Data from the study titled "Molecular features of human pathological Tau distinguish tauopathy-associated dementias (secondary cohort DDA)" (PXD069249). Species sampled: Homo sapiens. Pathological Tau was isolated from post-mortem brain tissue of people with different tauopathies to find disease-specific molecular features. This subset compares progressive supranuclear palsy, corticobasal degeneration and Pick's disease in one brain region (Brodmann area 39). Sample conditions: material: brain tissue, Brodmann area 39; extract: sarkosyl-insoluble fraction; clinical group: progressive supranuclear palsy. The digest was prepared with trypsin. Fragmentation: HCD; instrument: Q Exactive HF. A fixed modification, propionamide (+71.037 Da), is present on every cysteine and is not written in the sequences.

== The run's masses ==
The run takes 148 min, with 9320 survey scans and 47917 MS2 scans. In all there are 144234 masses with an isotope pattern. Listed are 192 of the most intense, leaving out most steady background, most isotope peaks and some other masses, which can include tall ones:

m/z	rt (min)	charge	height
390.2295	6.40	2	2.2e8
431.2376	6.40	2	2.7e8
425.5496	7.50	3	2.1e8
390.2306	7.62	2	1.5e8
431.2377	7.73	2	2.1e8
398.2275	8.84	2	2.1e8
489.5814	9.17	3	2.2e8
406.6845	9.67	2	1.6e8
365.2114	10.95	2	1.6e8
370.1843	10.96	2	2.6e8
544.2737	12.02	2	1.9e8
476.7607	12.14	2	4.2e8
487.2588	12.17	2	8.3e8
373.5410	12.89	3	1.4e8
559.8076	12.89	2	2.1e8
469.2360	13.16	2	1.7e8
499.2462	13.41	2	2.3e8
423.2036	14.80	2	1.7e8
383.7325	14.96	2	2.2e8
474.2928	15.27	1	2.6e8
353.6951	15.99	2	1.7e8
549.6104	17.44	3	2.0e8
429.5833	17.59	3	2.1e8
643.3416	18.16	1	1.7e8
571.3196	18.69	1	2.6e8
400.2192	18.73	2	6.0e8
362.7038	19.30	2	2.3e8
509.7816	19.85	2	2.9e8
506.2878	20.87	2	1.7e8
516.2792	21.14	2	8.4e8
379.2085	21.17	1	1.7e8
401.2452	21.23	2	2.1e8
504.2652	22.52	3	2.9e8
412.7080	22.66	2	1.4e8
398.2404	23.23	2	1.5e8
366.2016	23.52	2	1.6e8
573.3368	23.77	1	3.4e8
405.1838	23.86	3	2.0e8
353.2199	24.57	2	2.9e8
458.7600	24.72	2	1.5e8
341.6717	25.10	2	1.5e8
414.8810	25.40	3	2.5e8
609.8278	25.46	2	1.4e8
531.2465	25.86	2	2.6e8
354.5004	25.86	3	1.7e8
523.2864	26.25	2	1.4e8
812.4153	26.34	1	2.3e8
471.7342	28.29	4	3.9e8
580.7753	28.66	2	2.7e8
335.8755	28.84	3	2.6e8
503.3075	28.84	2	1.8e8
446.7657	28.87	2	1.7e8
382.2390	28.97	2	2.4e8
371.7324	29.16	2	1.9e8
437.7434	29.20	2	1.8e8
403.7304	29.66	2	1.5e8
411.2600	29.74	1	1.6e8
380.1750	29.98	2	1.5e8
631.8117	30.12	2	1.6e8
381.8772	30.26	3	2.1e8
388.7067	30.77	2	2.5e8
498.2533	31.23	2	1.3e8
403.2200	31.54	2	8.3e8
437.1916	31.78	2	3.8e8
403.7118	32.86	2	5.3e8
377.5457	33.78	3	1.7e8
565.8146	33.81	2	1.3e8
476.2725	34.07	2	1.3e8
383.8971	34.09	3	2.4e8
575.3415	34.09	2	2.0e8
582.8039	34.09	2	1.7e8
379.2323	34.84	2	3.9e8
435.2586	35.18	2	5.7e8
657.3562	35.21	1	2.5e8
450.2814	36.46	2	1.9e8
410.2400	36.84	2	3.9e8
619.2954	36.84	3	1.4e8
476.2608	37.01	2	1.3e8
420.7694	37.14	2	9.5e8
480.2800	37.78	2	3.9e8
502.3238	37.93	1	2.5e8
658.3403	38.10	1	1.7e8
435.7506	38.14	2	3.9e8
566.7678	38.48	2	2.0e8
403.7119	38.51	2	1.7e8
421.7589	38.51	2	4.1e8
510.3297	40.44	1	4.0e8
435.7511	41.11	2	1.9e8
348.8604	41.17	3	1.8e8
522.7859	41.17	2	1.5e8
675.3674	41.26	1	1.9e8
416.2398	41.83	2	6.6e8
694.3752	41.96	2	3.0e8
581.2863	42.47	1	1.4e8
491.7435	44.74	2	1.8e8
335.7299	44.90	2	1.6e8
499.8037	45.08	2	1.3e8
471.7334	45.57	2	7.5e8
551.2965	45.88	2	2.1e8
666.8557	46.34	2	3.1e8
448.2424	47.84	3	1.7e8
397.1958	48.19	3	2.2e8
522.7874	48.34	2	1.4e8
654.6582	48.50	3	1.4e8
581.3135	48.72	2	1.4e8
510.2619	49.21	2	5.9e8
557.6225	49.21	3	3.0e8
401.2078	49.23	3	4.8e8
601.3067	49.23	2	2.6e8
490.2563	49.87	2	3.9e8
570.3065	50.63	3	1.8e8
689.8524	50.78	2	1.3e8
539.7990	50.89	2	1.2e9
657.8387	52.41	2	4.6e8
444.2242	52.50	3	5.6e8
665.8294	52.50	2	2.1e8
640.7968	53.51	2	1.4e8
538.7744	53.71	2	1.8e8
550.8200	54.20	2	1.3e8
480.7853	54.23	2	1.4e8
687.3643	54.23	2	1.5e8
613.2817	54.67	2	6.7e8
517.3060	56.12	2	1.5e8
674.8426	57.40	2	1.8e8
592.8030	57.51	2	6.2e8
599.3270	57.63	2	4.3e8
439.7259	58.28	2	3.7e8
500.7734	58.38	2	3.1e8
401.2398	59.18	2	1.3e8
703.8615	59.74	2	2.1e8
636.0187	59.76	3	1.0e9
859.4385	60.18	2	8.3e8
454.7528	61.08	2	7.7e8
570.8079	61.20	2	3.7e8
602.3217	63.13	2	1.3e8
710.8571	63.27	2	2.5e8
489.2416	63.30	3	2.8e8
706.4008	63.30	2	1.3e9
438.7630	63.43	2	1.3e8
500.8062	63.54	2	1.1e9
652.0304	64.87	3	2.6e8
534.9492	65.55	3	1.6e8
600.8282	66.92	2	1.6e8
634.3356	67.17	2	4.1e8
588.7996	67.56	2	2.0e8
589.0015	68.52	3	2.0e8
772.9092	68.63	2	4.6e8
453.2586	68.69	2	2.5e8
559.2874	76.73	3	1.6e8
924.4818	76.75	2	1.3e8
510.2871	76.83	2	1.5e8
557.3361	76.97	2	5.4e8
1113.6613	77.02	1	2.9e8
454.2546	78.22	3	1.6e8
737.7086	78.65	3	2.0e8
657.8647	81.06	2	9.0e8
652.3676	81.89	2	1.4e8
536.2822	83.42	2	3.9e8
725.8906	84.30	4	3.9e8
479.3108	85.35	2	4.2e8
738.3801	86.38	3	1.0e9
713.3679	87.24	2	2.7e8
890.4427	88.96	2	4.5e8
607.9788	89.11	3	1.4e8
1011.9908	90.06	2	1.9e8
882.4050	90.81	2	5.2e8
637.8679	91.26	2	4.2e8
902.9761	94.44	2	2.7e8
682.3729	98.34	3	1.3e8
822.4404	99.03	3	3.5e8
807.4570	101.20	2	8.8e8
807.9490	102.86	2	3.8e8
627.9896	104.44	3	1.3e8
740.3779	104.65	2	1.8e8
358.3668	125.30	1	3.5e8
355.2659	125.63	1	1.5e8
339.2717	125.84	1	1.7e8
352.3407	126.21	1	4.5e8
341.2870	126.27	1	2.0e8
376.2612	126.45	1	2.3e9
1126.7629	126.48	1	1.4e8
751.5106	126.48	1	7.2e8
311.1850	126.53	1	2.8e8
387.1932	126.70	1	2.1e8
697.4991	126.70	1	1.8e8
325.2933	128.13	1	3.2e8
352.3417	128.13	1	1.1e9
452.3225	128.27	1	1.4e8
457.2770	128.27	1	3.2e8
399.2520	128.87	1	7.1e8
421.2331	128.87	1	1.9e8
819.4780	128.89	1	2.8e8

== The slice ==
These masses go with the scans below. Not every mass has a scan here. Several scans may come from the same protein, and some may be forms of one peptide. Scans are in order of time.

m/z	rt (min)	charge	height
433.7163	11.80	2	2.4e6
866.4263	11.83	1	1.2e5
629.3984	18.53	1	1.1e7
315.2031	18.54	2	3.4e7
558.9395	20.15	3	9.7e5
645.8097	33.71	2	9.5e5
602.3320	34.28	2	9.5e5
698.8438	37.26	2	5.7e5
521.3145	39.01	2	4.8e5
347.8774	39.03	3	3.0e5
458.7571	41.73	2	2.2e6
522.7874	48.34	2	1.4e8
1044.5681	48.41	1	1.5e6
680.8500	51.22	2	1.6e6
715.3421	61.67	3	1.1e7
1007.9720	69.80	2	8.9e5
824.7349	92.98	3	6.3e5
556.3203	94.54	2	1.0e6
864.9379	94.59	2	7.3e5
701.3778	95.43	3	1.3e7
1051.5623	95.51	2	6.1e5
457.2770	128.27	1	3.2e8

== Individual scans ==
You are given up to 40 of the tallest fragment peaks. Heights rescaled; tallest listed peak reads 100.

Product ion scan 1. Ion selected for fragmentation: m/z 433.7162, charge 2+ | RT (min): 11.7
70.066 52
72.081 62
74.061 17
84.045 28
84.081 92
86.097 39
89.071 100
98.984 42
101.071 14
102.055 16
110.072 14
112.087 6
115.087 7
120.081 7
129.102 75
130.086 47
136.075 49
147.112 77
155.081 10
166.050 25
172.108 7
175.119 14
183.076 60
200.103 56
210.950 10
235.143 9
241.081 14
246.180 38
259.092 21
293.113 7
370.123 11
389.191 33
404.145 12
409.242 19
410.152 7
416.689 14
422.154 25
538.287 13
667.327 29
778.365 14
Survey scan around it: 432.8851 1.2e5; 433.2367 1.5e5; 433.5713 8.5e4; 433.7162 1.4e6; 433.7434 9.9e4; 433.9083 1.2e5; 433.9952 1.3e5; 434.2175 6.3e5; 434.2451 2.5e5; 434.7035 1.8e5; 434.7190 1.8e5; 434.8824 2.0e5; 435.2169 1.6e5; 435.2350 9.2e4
Explained peaks: 147.112 = y1 | 246.180 = y2 | 409.242 = y3 | 538.287 = y4 | 667.327 = y5 | 200.103 = b2 | 129.102 = y1-H2O | 130.086 = y1-NH3 | 778.365 = y6-NH3 | 389.191 = y6-H2O 2+ | 183.076 = b2-NH3 | 172.108 = a2 | 241.081 = int. EE-H2O | 259.092 = int. EE | 293.113 = int. EY | 404.145 = int. EEY-H2O | 422.154 = int. EEY | 72.081 = Imm-V | 84.045 = Imm-E-H2O | 84.081 = Imm-K-NH3 | 101.071 = Imm-Q | 102.055 = Imm-E | 136.075 = Imm-Y
Candidate sequences:
1. AQEEYVK (confidence 99%)

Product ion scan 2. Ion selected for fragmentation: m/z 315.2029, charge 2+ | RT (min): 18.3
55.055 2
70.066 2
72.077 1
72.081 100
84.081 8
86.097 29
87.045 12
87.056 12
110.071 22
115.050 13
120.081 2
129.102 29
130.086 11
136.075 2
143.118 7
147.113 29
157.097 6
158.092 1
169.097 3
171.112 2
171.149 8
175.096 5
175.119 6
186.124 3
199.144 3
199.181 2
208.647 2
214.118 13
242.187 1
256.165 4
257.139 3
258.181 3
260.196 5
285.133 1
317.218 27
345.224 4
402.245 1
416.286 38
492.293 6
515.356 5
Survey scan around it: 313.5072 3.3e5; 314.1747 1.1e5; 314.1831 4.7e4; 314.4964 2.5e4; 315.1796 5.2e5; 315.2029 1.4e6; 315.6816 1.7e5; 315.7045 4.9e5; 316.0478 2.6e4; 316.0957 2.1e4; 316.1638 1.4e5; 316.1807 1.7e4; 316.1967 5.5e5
Explained peaks: 147.113 = y1 | 260.196 = y2 | 317.218 = y3 | 416.286 = y4 | 208.647 = y4 2+ | 515.356 = y5 | 258.181 = y5 2+ | 115.050 = b2 | 214.118 = b3 | 129.102 = y1-H2O | 130.086 = y1-NH3 | 242.187 = y2-H2O | 87.056 = a2 | 186.124 = a3 | 143.118 = int. GI-CO | 157.097 = int. GV | 171.112 = int. GI | 171.149 = int. VV-CO | 199.144 = int. VV | 256.165 = int. GVV | 72.081 = Imm-V | 84.081 = Imm-K-NH3 | 86.097 = Imm-L/I
Candidate sequences:
1. GGVVGIK (confidence 98%)

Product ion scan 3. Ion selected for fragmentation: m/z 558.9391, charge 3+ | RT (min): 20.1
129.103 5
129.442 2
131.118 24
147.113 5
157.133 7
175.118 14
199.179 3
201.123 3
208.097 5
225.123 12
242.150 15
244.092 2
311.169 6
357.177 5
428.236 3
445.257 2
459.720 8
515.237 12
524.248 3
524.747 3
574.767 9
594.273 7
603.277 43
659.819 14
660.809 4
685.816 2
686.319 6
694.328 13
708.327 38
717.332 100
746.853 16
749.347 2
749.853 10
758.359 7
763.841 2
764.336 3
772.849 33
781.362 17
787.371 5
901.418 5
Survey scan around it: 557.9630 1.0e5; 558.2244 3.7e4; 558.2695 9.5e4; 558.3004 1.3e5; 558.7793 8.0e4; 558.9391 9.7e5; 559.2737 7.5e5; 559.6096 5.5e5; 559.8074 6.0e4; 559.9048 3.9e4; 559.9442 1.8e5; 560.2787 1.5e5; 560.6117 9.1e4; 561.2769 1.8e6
Explained peaks: 175.118 = y1 | 445.257 = y3 | 459.720 = y7 2+ | 524.248 = y8 2+ | 574.767 = y9 2+ | 603.277 = y10 2+ | 659.819 = y11 2+ | 717.332 = y12 2+ | 781.362 = y13 2+ | 242.150 = b2 | 357.177 = b3 | 428.236 = y3-NH3 | 686.319 = y5-NH3 | 787.371 = y6-NH3 | 901.418 = y7-NH3 | 515.237 = y8-H2O 2+ | 594.273 = y10-H2O 2+ | 708.327 = y12-H2O 2+ | 772.849 = y13-NH3 2+ | 225.123 = b2-NH3 | 244.092 = int. QS[+27.9949] | 524.747 = y8 2+ iso1
Candidate sequences:
1. LQS[+27.9949]IGTENTEENRR (confidence 90%)

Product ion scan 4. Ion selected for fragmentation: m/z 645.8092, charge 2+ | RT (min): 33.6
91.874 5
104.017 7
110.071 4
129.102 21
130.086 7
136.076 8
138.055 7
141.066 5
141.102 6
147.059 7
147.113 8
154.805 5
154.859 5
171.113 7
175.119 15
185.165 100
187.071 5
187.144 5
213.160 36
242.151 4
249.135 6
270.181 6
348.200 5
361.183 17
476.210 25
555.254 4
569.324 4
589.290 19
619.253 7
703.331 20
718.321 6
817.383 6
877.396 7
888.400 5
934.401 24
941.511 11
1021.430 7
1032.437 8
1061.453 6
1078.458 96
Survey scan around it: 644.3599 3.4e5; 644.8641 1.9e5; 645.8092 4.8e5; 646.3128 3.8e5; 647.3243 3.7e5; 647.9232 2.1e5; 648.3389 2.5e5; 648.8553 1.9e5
Explained peaks: 175.119 = y1 | 718.321 = y6 | 934.401 = y8 | 1021.430 = y9 | 1078.458 = y10 | 213.160 = b2 | 270.181 = b3 | 185.165 = a2 | 171.113 = int. LG
Candidate sequences:
1. VLGSDTNCSAPR (confidence 80%)

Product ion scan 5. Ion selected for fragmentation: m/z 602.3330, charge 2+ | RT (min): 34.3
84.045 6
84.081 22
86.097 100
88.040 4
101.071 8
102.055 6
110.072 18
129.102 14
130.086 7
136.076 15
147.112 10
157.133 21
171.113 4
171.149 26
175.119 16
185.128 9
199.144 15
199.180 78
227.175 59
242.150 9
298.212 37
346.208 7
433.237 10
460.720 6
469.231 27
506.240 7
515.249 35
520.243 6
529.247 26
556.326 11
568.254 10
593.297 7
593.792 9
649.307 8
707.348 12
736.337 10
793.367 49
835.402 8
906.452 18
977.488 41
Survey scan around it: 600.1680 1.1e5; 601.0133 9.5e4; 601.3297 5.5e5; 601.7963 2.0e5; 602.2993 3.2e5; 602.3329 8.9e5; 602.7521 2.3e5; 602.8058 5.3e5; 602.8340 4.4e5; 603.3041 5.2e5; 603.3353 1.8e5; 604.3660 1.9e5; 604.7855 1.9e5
Explained peaks: 147.112 = y1 | 346.208 = y3 | 433.237 = y4 | 649.307 = y6 | 793.367 = y8 | 906.452 = y9 | 977.488 = y10 | 227.175 = b2 | 298.212 = b3 | 129.102 = y1-H2O | 130.086 = y1-NH3 | 199.180 = a2 | 157.133 = int. IA-CO | 171.113 = int. IG | 185.128 = int. IA | 242.150 = int. AIG | 84.045 = Imm-E-H2O | 84.081 = Imm-K-NH3 | 86.097 = Imm-L/I | 101.071 = Imm-Q | 102.055 = Imm-E
Candidate sequences:
1. LIAIGSSESAQK (confidence 99%)

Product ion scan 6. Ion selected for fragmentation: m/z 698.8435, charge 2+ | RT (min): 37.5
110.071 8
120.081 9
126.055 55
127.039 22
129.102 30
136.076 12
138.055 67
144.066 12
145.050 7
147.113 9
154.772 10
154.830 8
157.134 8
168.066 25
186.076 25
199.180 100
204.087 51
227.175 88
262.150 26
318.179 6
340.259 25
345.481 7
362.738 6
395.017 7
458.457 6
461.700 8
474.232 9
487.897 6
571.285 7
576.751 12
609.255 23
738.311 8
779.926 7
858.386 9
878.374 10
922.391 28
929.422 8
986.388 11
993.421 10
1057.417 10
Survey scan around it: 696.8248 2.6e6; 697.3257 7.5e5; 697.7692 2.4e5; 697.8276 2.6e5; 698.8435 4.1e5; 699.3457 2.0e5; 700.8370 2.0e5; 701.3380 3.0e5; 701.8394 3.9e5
Explained peaks: 147.113 = y1 | 609.255 = y6 | 738.311 = y7 | 986.388 = y9 | 1057.417 = y10 | 227.175 = b2 | 340.259 = b3 | 129.102 = y1-H2O | 922.391 = y9-CH4SO | 576.751 = y11-H2O 2+ | 199.180 = a2
Candidate sequences:
1. LLLATM[+15.9949]ESM[+15.9949]NGGK (confidence 99%)

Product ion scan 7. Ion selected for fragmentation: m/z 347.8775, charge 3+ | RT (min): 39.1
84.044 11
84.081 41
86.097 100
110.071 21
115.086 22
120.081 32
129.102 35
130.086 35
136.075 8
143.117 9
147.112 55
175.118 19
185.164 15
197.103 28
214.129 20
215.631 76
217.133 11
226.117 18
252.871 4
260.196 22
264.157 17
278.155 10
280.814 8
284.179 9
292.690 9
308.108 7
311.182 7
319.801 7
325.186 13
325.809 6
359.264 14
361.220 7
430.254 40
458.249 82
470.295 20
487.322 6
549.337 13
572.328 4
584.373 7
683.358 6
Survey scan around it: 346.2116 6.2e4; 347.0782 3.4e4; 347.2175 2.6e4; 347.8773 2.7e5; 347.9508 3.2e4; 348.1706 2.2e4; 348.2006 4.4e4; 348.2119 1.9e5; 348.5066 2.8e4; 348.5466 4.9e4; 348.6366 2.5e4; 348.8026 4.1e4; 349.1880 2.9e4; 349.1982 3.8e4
Explained peaks: 147.112 = y1 | 260.196 = y2 | 359.264 = y3 | 487.322 = y4 | 584.373 = y5 | 292.690 = y5 2+ | 214.129 = b2 | 311.182 = b3 | 458.249 = b4 | 278.155 = b5 2+ | 683.358 = b6 | 129.102 = y1-H2O | 130.086 = y1-NH3 | 470.295 = y4-NH3 | 284.179 = y5-NH3 2+ | 197.103 = b2-NH3 | 430.254 = a4 | 226.117 = int. PQ | 325.186 = int. PQV | 84.044 = Imm-Q-NH3 | 84.081 = Imm-K-NH3 | 86.097 = Imm-L/I | 120.081 = Imm-F
Candidate sequences:
1. GRPFPQVIK (confidence 99%)

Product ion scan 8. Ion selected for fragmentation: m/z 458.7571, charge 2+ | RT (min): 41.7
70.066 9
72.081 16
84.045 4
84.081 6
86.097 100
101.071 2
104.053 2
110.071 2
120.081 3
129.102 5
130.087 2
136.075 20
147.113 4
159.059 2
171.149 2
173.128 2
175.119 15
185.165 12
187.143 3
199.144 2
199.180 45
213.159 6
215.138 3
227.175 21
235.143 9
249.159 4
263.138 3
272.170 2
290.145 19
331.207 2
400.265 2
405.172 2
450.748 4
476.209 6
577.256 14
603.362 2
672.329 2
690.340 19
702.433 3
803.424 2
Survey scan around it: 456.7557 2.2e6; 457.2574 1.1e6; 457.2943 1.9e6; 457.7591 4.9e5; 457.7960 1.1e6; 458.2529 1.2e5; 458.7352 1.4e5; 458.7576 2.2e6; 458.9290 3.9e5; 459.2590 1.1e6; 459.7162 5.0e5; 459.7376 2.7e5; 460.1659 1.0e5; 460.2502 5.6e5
Explained peaks: 175.119 = y1 | 290.145 = y2 | 405.172 = y3 | 476.209 = y4 | 577.256 = y5 | 690.340 = y6 | 803.424 = y7 | 227.175 = b2 | 672.329 = y6-H2O | 199.180 = a2 | 187.143 = int. LT-CO | 215.138 = int. LT | 86.097 = Imm-L/I
Candidate sequences:
1. LLLTADDR (confidence 99%)

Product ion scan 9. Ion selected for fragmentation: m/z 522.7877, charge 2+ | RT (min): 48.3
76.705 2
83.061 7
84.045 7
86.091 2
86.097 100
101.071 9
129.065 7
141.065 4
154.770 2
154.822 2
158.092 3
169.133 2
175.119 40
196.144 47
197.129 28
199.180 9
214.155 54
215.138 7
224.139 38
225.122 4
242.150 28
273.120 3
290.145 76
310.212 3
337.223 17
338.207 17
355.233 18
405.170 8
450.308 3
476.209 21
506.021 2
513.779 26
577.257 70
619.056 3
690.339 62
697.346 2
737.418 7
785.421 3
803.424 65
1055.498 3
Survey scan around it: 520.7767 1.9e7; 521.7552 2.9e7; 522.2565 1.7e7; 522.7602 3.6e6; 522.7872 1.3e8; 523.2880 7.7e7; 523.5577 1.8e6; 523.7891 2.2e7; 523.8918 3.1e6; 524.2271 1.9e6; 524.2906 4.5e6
Compared with scan 8, this peptide measures about 128.06 Da heavier. Recurring here: scan 8's y1, y2, y3, y4, y5, y6 and y7. Shifted by that mass: scan 8's b2 to 355.233 (b3 here).
Explained peaks: 175.119 = y1 | 290.145 = y2 | 405.170 = y3 | 476.209 = y4 | 577.257 = y5 | 690.339 = y6 | 803.424 = y7 | 242.150 = b2 | 355.233 = b3 | 158.092 = y1-NH3 | 273.120 = y2-NH3 | 785.421 = y7-H2O | 224.139 = b2-H2O | 225.122 = b2-NH3 | 337.223 = b3-H2O | 338.207 = b3-NH3 | 450.308 = b4-H2O | 737.418 = b7-H2O | 101.071 = a1 | 214.155 = a2 | 513.779 = prec-H2O 2+ | 197.129 = int. LT-H2O | 215.138 = int. LT | 84.045 = Imm-Q-NH3 | 86.097 = Imm-L/I
Candidate sequences:
1. QLLLTADDR (confidence 99%)

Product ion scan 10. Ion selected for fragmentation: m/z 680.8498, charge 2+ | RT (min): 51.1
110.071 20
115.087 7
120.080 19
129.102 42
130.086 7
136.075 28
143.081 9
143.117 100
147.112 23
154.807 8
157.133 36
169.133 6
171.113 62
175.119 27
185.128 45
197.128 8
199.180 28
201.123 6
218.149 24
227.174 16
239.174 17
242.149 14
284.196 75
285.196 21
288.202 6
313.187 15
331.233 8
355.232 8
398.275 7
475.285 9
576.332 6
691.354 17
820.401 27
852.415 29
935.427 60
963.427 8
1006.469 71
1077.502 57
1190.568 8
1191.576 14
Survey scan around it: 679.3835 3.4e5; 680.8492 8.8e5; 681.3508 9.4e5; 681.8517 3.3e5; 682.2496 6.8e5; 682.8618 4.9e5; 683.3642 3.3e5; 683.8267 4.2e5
Explained peaks: 147.112 = y1 | 218.149 = y2 | 331.233 = y3 | 475.285 = y5 | 576.332 = y6 | 691.354 = y7 | 820.401 = y8 | 935.427 = y9 | 1006.469 = y10 | 1077.502 = y11 | 171.113 = b2 | 284.196 = b3 | 355.232 = b4 | 129.102 = y1-H2O | 130.086 = y1-NH3 | 201.123 = y2-NH3 | 143.117 = a2 | 115.087 = int. AA-CO | 143.081 = int. AA | 157.133 = int. LA-CO | 185.128 = int. LA | 199.180 = int. IL-CO | 227.174 = int. IL
Candidate sequences:
1. GILAADES[+27.9949]TGSIAK (confidence 85%)

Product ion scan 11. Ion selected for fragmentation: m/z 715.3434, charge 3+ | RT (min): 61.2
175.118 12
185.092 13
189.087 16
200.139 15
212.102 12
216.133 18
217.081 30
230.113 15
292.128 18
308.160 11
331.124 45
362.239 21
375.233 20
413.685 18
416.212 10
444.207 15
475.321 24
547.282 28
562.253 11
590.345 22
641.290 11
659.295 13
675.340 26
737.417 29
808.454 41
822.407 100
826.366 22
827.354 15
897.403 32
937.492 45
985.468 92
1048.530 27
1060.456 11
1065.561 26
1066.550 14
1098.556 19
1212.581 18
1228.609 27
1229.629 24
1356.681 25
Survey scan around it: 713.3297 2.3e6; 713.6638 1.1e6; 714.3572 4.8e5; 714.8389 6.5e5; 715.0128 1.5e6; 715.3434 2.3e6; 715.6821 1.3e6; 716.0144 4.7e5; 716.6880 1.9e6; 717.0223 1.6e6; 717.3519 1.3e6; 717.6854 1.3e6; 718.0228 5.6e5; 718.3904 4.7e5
Explained peaks: 362.239 = y3 | 475.321 = y4 | 590.345 = y5 | 737.417 = y6 | 808.454 = y7 | 937.492 = y8 | 1065.561 = y9 | 1228.609 = y10 | 1356.681 = y12 | 230.113 = b2 | 659.295 = b6 | 1048.530 = y9-NH3 | 212.102 = b2-H2O | 641.290 = b6-H2O | 826.366 = b8-H2O | 827.354 = b8-NH3 | 897.403 = b9-H2O | 1060.456 = b10-H2O | 216.133 = int. SK | 292.128 = int. YQ | 444.207 = int. TIDN
Candidate sequences:
1. QTIDNSQGAYQEAFDISKK with an M+1 precursor (confidence 80%)

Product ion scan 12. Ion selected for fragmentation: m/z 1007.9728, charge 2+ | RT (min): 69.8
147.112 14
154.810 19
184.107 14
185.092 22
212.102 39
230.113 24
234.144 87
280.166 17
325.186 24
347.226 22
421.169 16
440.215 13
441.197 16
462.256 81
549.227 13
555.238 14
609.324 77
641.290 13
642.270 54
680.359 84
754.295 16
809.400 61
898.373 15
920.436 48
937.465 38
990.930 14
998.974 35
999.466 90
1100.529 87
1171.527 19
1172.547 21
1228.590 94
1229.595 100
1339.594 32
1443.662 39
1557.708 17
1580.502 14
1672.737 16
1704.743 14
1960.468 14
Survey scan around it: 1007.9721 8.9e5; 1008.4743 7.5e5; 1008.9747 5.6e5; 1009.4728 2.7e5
Explained peaks: 147.112 = y1 | 234.144 = y2 | 347.226 = y3 | 462.256 = y4 | 609.324 = y5 | 680.359 = y6 | 809.400 = y7 | 937.465 = y8 | 1100.529 = y9 | 1228.590 = y11 | 1443.662 = y13 | 1557.708 = y14 | 1672.737 = y15 | 230.113 = b2 | 920.436 = y8-NH3 | 1339.594 = y12-NH3 | 212.102 = b2-H2O | 325.186 = b3-H2O | 440.215 = b4-H2O | 441.197 = b4-NH3 | 555.238 = b5-NH3 | 641.290 = b6-H2O | 642.270 = b6-NH3 | 898.373 = b9-NH3 | 998.974 = prec-H2O 2+ | 999.466 = prec-NH3 2+ | 421.169 = int. YQE | 1229.595 = y11 iso1
Candidate sequences:
1. QTIDNSQGAYQEAFDISK (confidence 99%)

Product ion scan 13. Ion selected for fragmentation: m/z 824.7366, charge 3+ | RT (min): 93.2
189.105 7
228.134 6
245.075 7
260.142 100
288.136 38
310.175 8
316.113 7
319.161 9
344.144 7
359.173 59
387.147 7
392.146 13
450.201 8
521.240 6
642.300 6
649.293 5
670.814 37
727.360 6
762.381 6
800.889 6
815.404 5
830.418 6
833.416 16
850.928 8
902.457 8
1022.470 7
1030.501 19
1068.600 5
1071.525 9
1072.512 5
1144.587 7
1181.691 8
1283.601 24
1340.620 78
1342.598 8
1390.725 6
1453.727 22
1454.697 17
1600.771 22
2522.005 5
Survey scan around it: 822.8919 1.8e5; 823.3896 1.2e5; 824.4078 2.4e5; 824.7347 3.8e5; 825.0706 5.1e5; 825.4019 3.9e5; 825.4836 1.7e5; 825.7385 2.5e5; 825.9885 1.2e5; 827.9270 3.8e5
Explained peaks: 319.161 = y3 | 450.201 = y4 | 521.240 = y5 | 649.293 = y6 | 762.381 = y7 | 833.416 = y8 | 1071.525 = y10 | 1283.601 = y12 | 642.300 = y12 2+ | 1340.620 = y13 | 670.814 = y13 2+ | 1453.727 = y14 | 727.360 = y14 2+ | 1600.771 = y15 | 800.889 = y15 2+ | 288.136 = b2 | 359.173 = b3 | 815.404 = y8-H2O | 260.142 = a2 | 245.075 = int. ED | 316.113 = int. AED | 344.144 = int. EDV | 387.147 = int. AAED
Candidate sequences:
1. CLAAEDVVFIGPDTHAIQAMGDK (confidence 99%)

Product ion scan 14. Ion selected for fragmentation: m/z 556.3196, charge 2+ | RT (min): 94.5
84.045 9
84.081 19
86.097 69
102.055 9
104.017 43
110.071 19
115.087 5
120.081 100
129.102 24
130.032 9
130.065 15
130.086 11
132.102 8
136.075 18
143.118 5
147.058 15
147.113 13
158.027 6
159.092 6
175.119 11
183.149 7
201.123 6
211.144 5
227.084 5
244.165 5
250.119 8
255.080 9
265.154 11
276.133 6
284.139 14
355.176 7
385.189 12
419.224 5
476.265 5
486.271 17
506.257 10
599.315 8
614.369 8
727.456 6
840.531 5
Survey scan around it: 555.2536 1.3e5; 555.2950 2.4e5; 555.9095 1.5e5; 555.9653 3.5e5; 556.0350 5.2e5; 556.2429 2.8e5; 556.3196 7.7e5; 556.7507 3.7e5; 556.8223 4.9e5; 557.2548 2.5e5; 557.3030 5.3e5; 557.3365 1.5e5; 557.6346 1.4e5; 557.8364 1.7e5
Explained peaks: 132.102 = y1 | 486.271 = y4 | 614.369 = y5 | 727.456 = y6 | 840.531 = y7 | 385.189 = b3 | 147.058 = a1 | 355.176 = int. PWA | 84.081 = Imm-K-NH3 | 86.097 = Imm-L/I | 159.092 = Imm-W
Candidate sequences:
1. CPLLKPWAL (confidence 90%)

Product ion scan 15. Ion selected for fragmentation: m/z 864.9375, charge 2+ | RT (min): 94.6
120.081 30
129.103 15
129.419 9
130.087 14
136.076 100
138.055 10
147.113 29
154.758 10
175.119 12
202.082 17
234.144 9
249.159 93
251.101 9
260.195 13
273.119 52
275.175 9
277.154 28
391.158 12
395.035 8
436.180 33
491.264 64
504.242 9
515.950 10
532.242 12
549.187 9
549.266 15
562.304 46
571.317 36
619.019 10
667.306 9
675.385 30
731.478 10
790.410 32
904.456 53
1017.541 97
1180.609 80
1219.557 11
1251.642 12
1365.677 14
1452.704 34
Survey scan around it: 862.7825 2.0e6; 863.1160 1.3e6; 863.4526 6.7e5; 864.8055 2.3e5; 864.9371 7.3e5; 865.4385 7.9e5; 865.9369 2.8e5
Explained peaks: 147.113 = y1 | 260.195 = y2 | 491.264 = y4 | 562.304 = y5 | 675.385 = y6 | 790.410 = y7 | 904.456 = y8 | 1017.541 = y9 | 1180.609 = y10 | 1251.642 = y11 | 1365.677 = y12 | 1452.704 = y13 | 277.154 = b2 | 549.266 = b5 | 129.103 = y1-H2O | 130.087 = y1-NH3 | 532.242 = b5-NH3 | 249.159 = a2 | 202.082 = int. SN | 251.101 = int. YS | 273.119 = int. SNA | 436.180 = int. YSNA | 136.076 = Imm-Y
Candidate sequences:
1. LYSNAYLNDLAGCIK (confidence 99%)

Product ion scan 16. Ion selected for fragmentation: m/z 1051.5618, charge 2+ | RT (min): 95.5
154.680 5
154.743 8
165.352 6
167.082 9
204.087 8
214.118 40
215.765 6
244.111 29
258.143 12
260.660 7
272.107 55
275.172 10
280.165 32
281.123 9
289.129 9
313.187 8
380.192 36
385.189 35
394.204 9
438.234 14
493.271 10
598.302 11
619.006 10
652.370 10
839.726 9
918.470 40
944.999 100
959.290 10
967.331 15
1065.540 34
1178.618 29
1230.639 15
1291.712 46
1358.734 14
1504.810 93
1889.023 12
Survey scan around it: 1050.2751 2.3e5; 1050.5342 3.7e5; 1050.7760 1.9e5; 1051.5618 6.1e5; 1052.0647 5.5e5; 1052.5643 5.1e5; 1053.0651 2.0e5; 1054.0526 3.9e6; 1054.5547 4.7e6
Explained peaks: 275.172 = y2 | 438.234 = y3 | 652.370 = y5 | 918.470 = y7 | 1065.540 = y8 | 1178.618 = y9 | 1291.712 = y10 | 1504.810 = y13 | 1889.023 = y16 | 944.999 = y16 2+ | 214.118 = b2 | 598.302 = b5 | 258.143 = y2-NH3 | 244.111 = int. PC-CO | 272.107 = int. PC | 385.189 = int. PCI
Candidate sequences:
1. VNPCIGGVILFHETLYQK (confidence 99%)

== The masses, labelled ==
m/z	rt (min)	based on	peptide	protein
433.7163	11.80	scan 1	AQEEYVK	ALDOA
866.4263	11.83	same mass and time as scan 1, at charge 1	AQEEYVK	ALDOA
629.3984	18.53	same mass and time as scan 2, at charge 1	GGVVGIK	ALDOA
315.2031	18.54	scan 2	GGVVGIK	ALDOA
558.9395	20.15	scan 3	LQS[+27.9949]IGTENTEENRR	ALDOA
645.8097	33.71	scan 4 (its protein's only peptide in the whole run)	VLGSDTNCSAPR (uncertain)	PNMA3, if the peptide is right (rests on one peptide)
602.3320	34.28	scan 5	LIAIGSSESAQK	DDAH1
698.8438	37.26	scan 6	LLLATM[+15.9949]ESM[+15.9949]NGGK	ALDH1A1
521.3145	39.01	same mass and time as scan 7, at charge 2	GRPFPQVIK	ALDOA
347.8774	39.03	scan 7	GRPFPQVIK	ALDOA
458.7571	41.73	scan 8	LLLTADDR	ALDOA
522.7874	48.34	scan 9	QLLLTADDR	ALDOA
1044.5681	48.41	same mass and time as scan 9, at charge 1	QLLLTADDR	ALDOA
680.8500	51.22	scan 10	GILAADES[+27.9949]TGSIAK	ALDOA
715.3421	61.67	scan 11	QTIDNSQGAYQEAFDISKK with an M+1 precursor (uncertain)	YWHAQ, if the peptide is right
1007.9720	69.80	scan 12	QTIDNSQGAYQEAFDISK	YWHAQ
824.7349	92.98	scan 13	CLAAEDVVFIGPDTHAIQAMGDK	PCCA
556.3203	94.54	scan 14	CPLLKPWAL	ALDOA
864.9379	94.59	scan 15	LYSNAYLNDLAGCIK	ALDH1A1
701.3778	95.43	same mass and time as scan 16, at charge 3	VNPCIGGVILFHETLYQK	ALDOA
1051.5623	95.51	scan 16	VNPCIGGVILFHETLYQK	ALDOA
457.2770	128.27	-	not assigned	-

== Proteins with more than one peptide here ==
- Scans 1, 2, 3, 7, 8, 9, 10, 14 and 16: 9 peptides of Fructose-bisphosphate aldolase A (ALDOA, P04075). These scans cover residues 29-42, 44-57, 61-87, 91-99, 102-108, 290-298 and 324-330 of its 364 residues.
- Scans 6 and 15: 2 peptides of Aldehyde dehydrogenase 1A1 (ALDH1A1, P00352). These scans cover residues 101-128 of its 501 residues.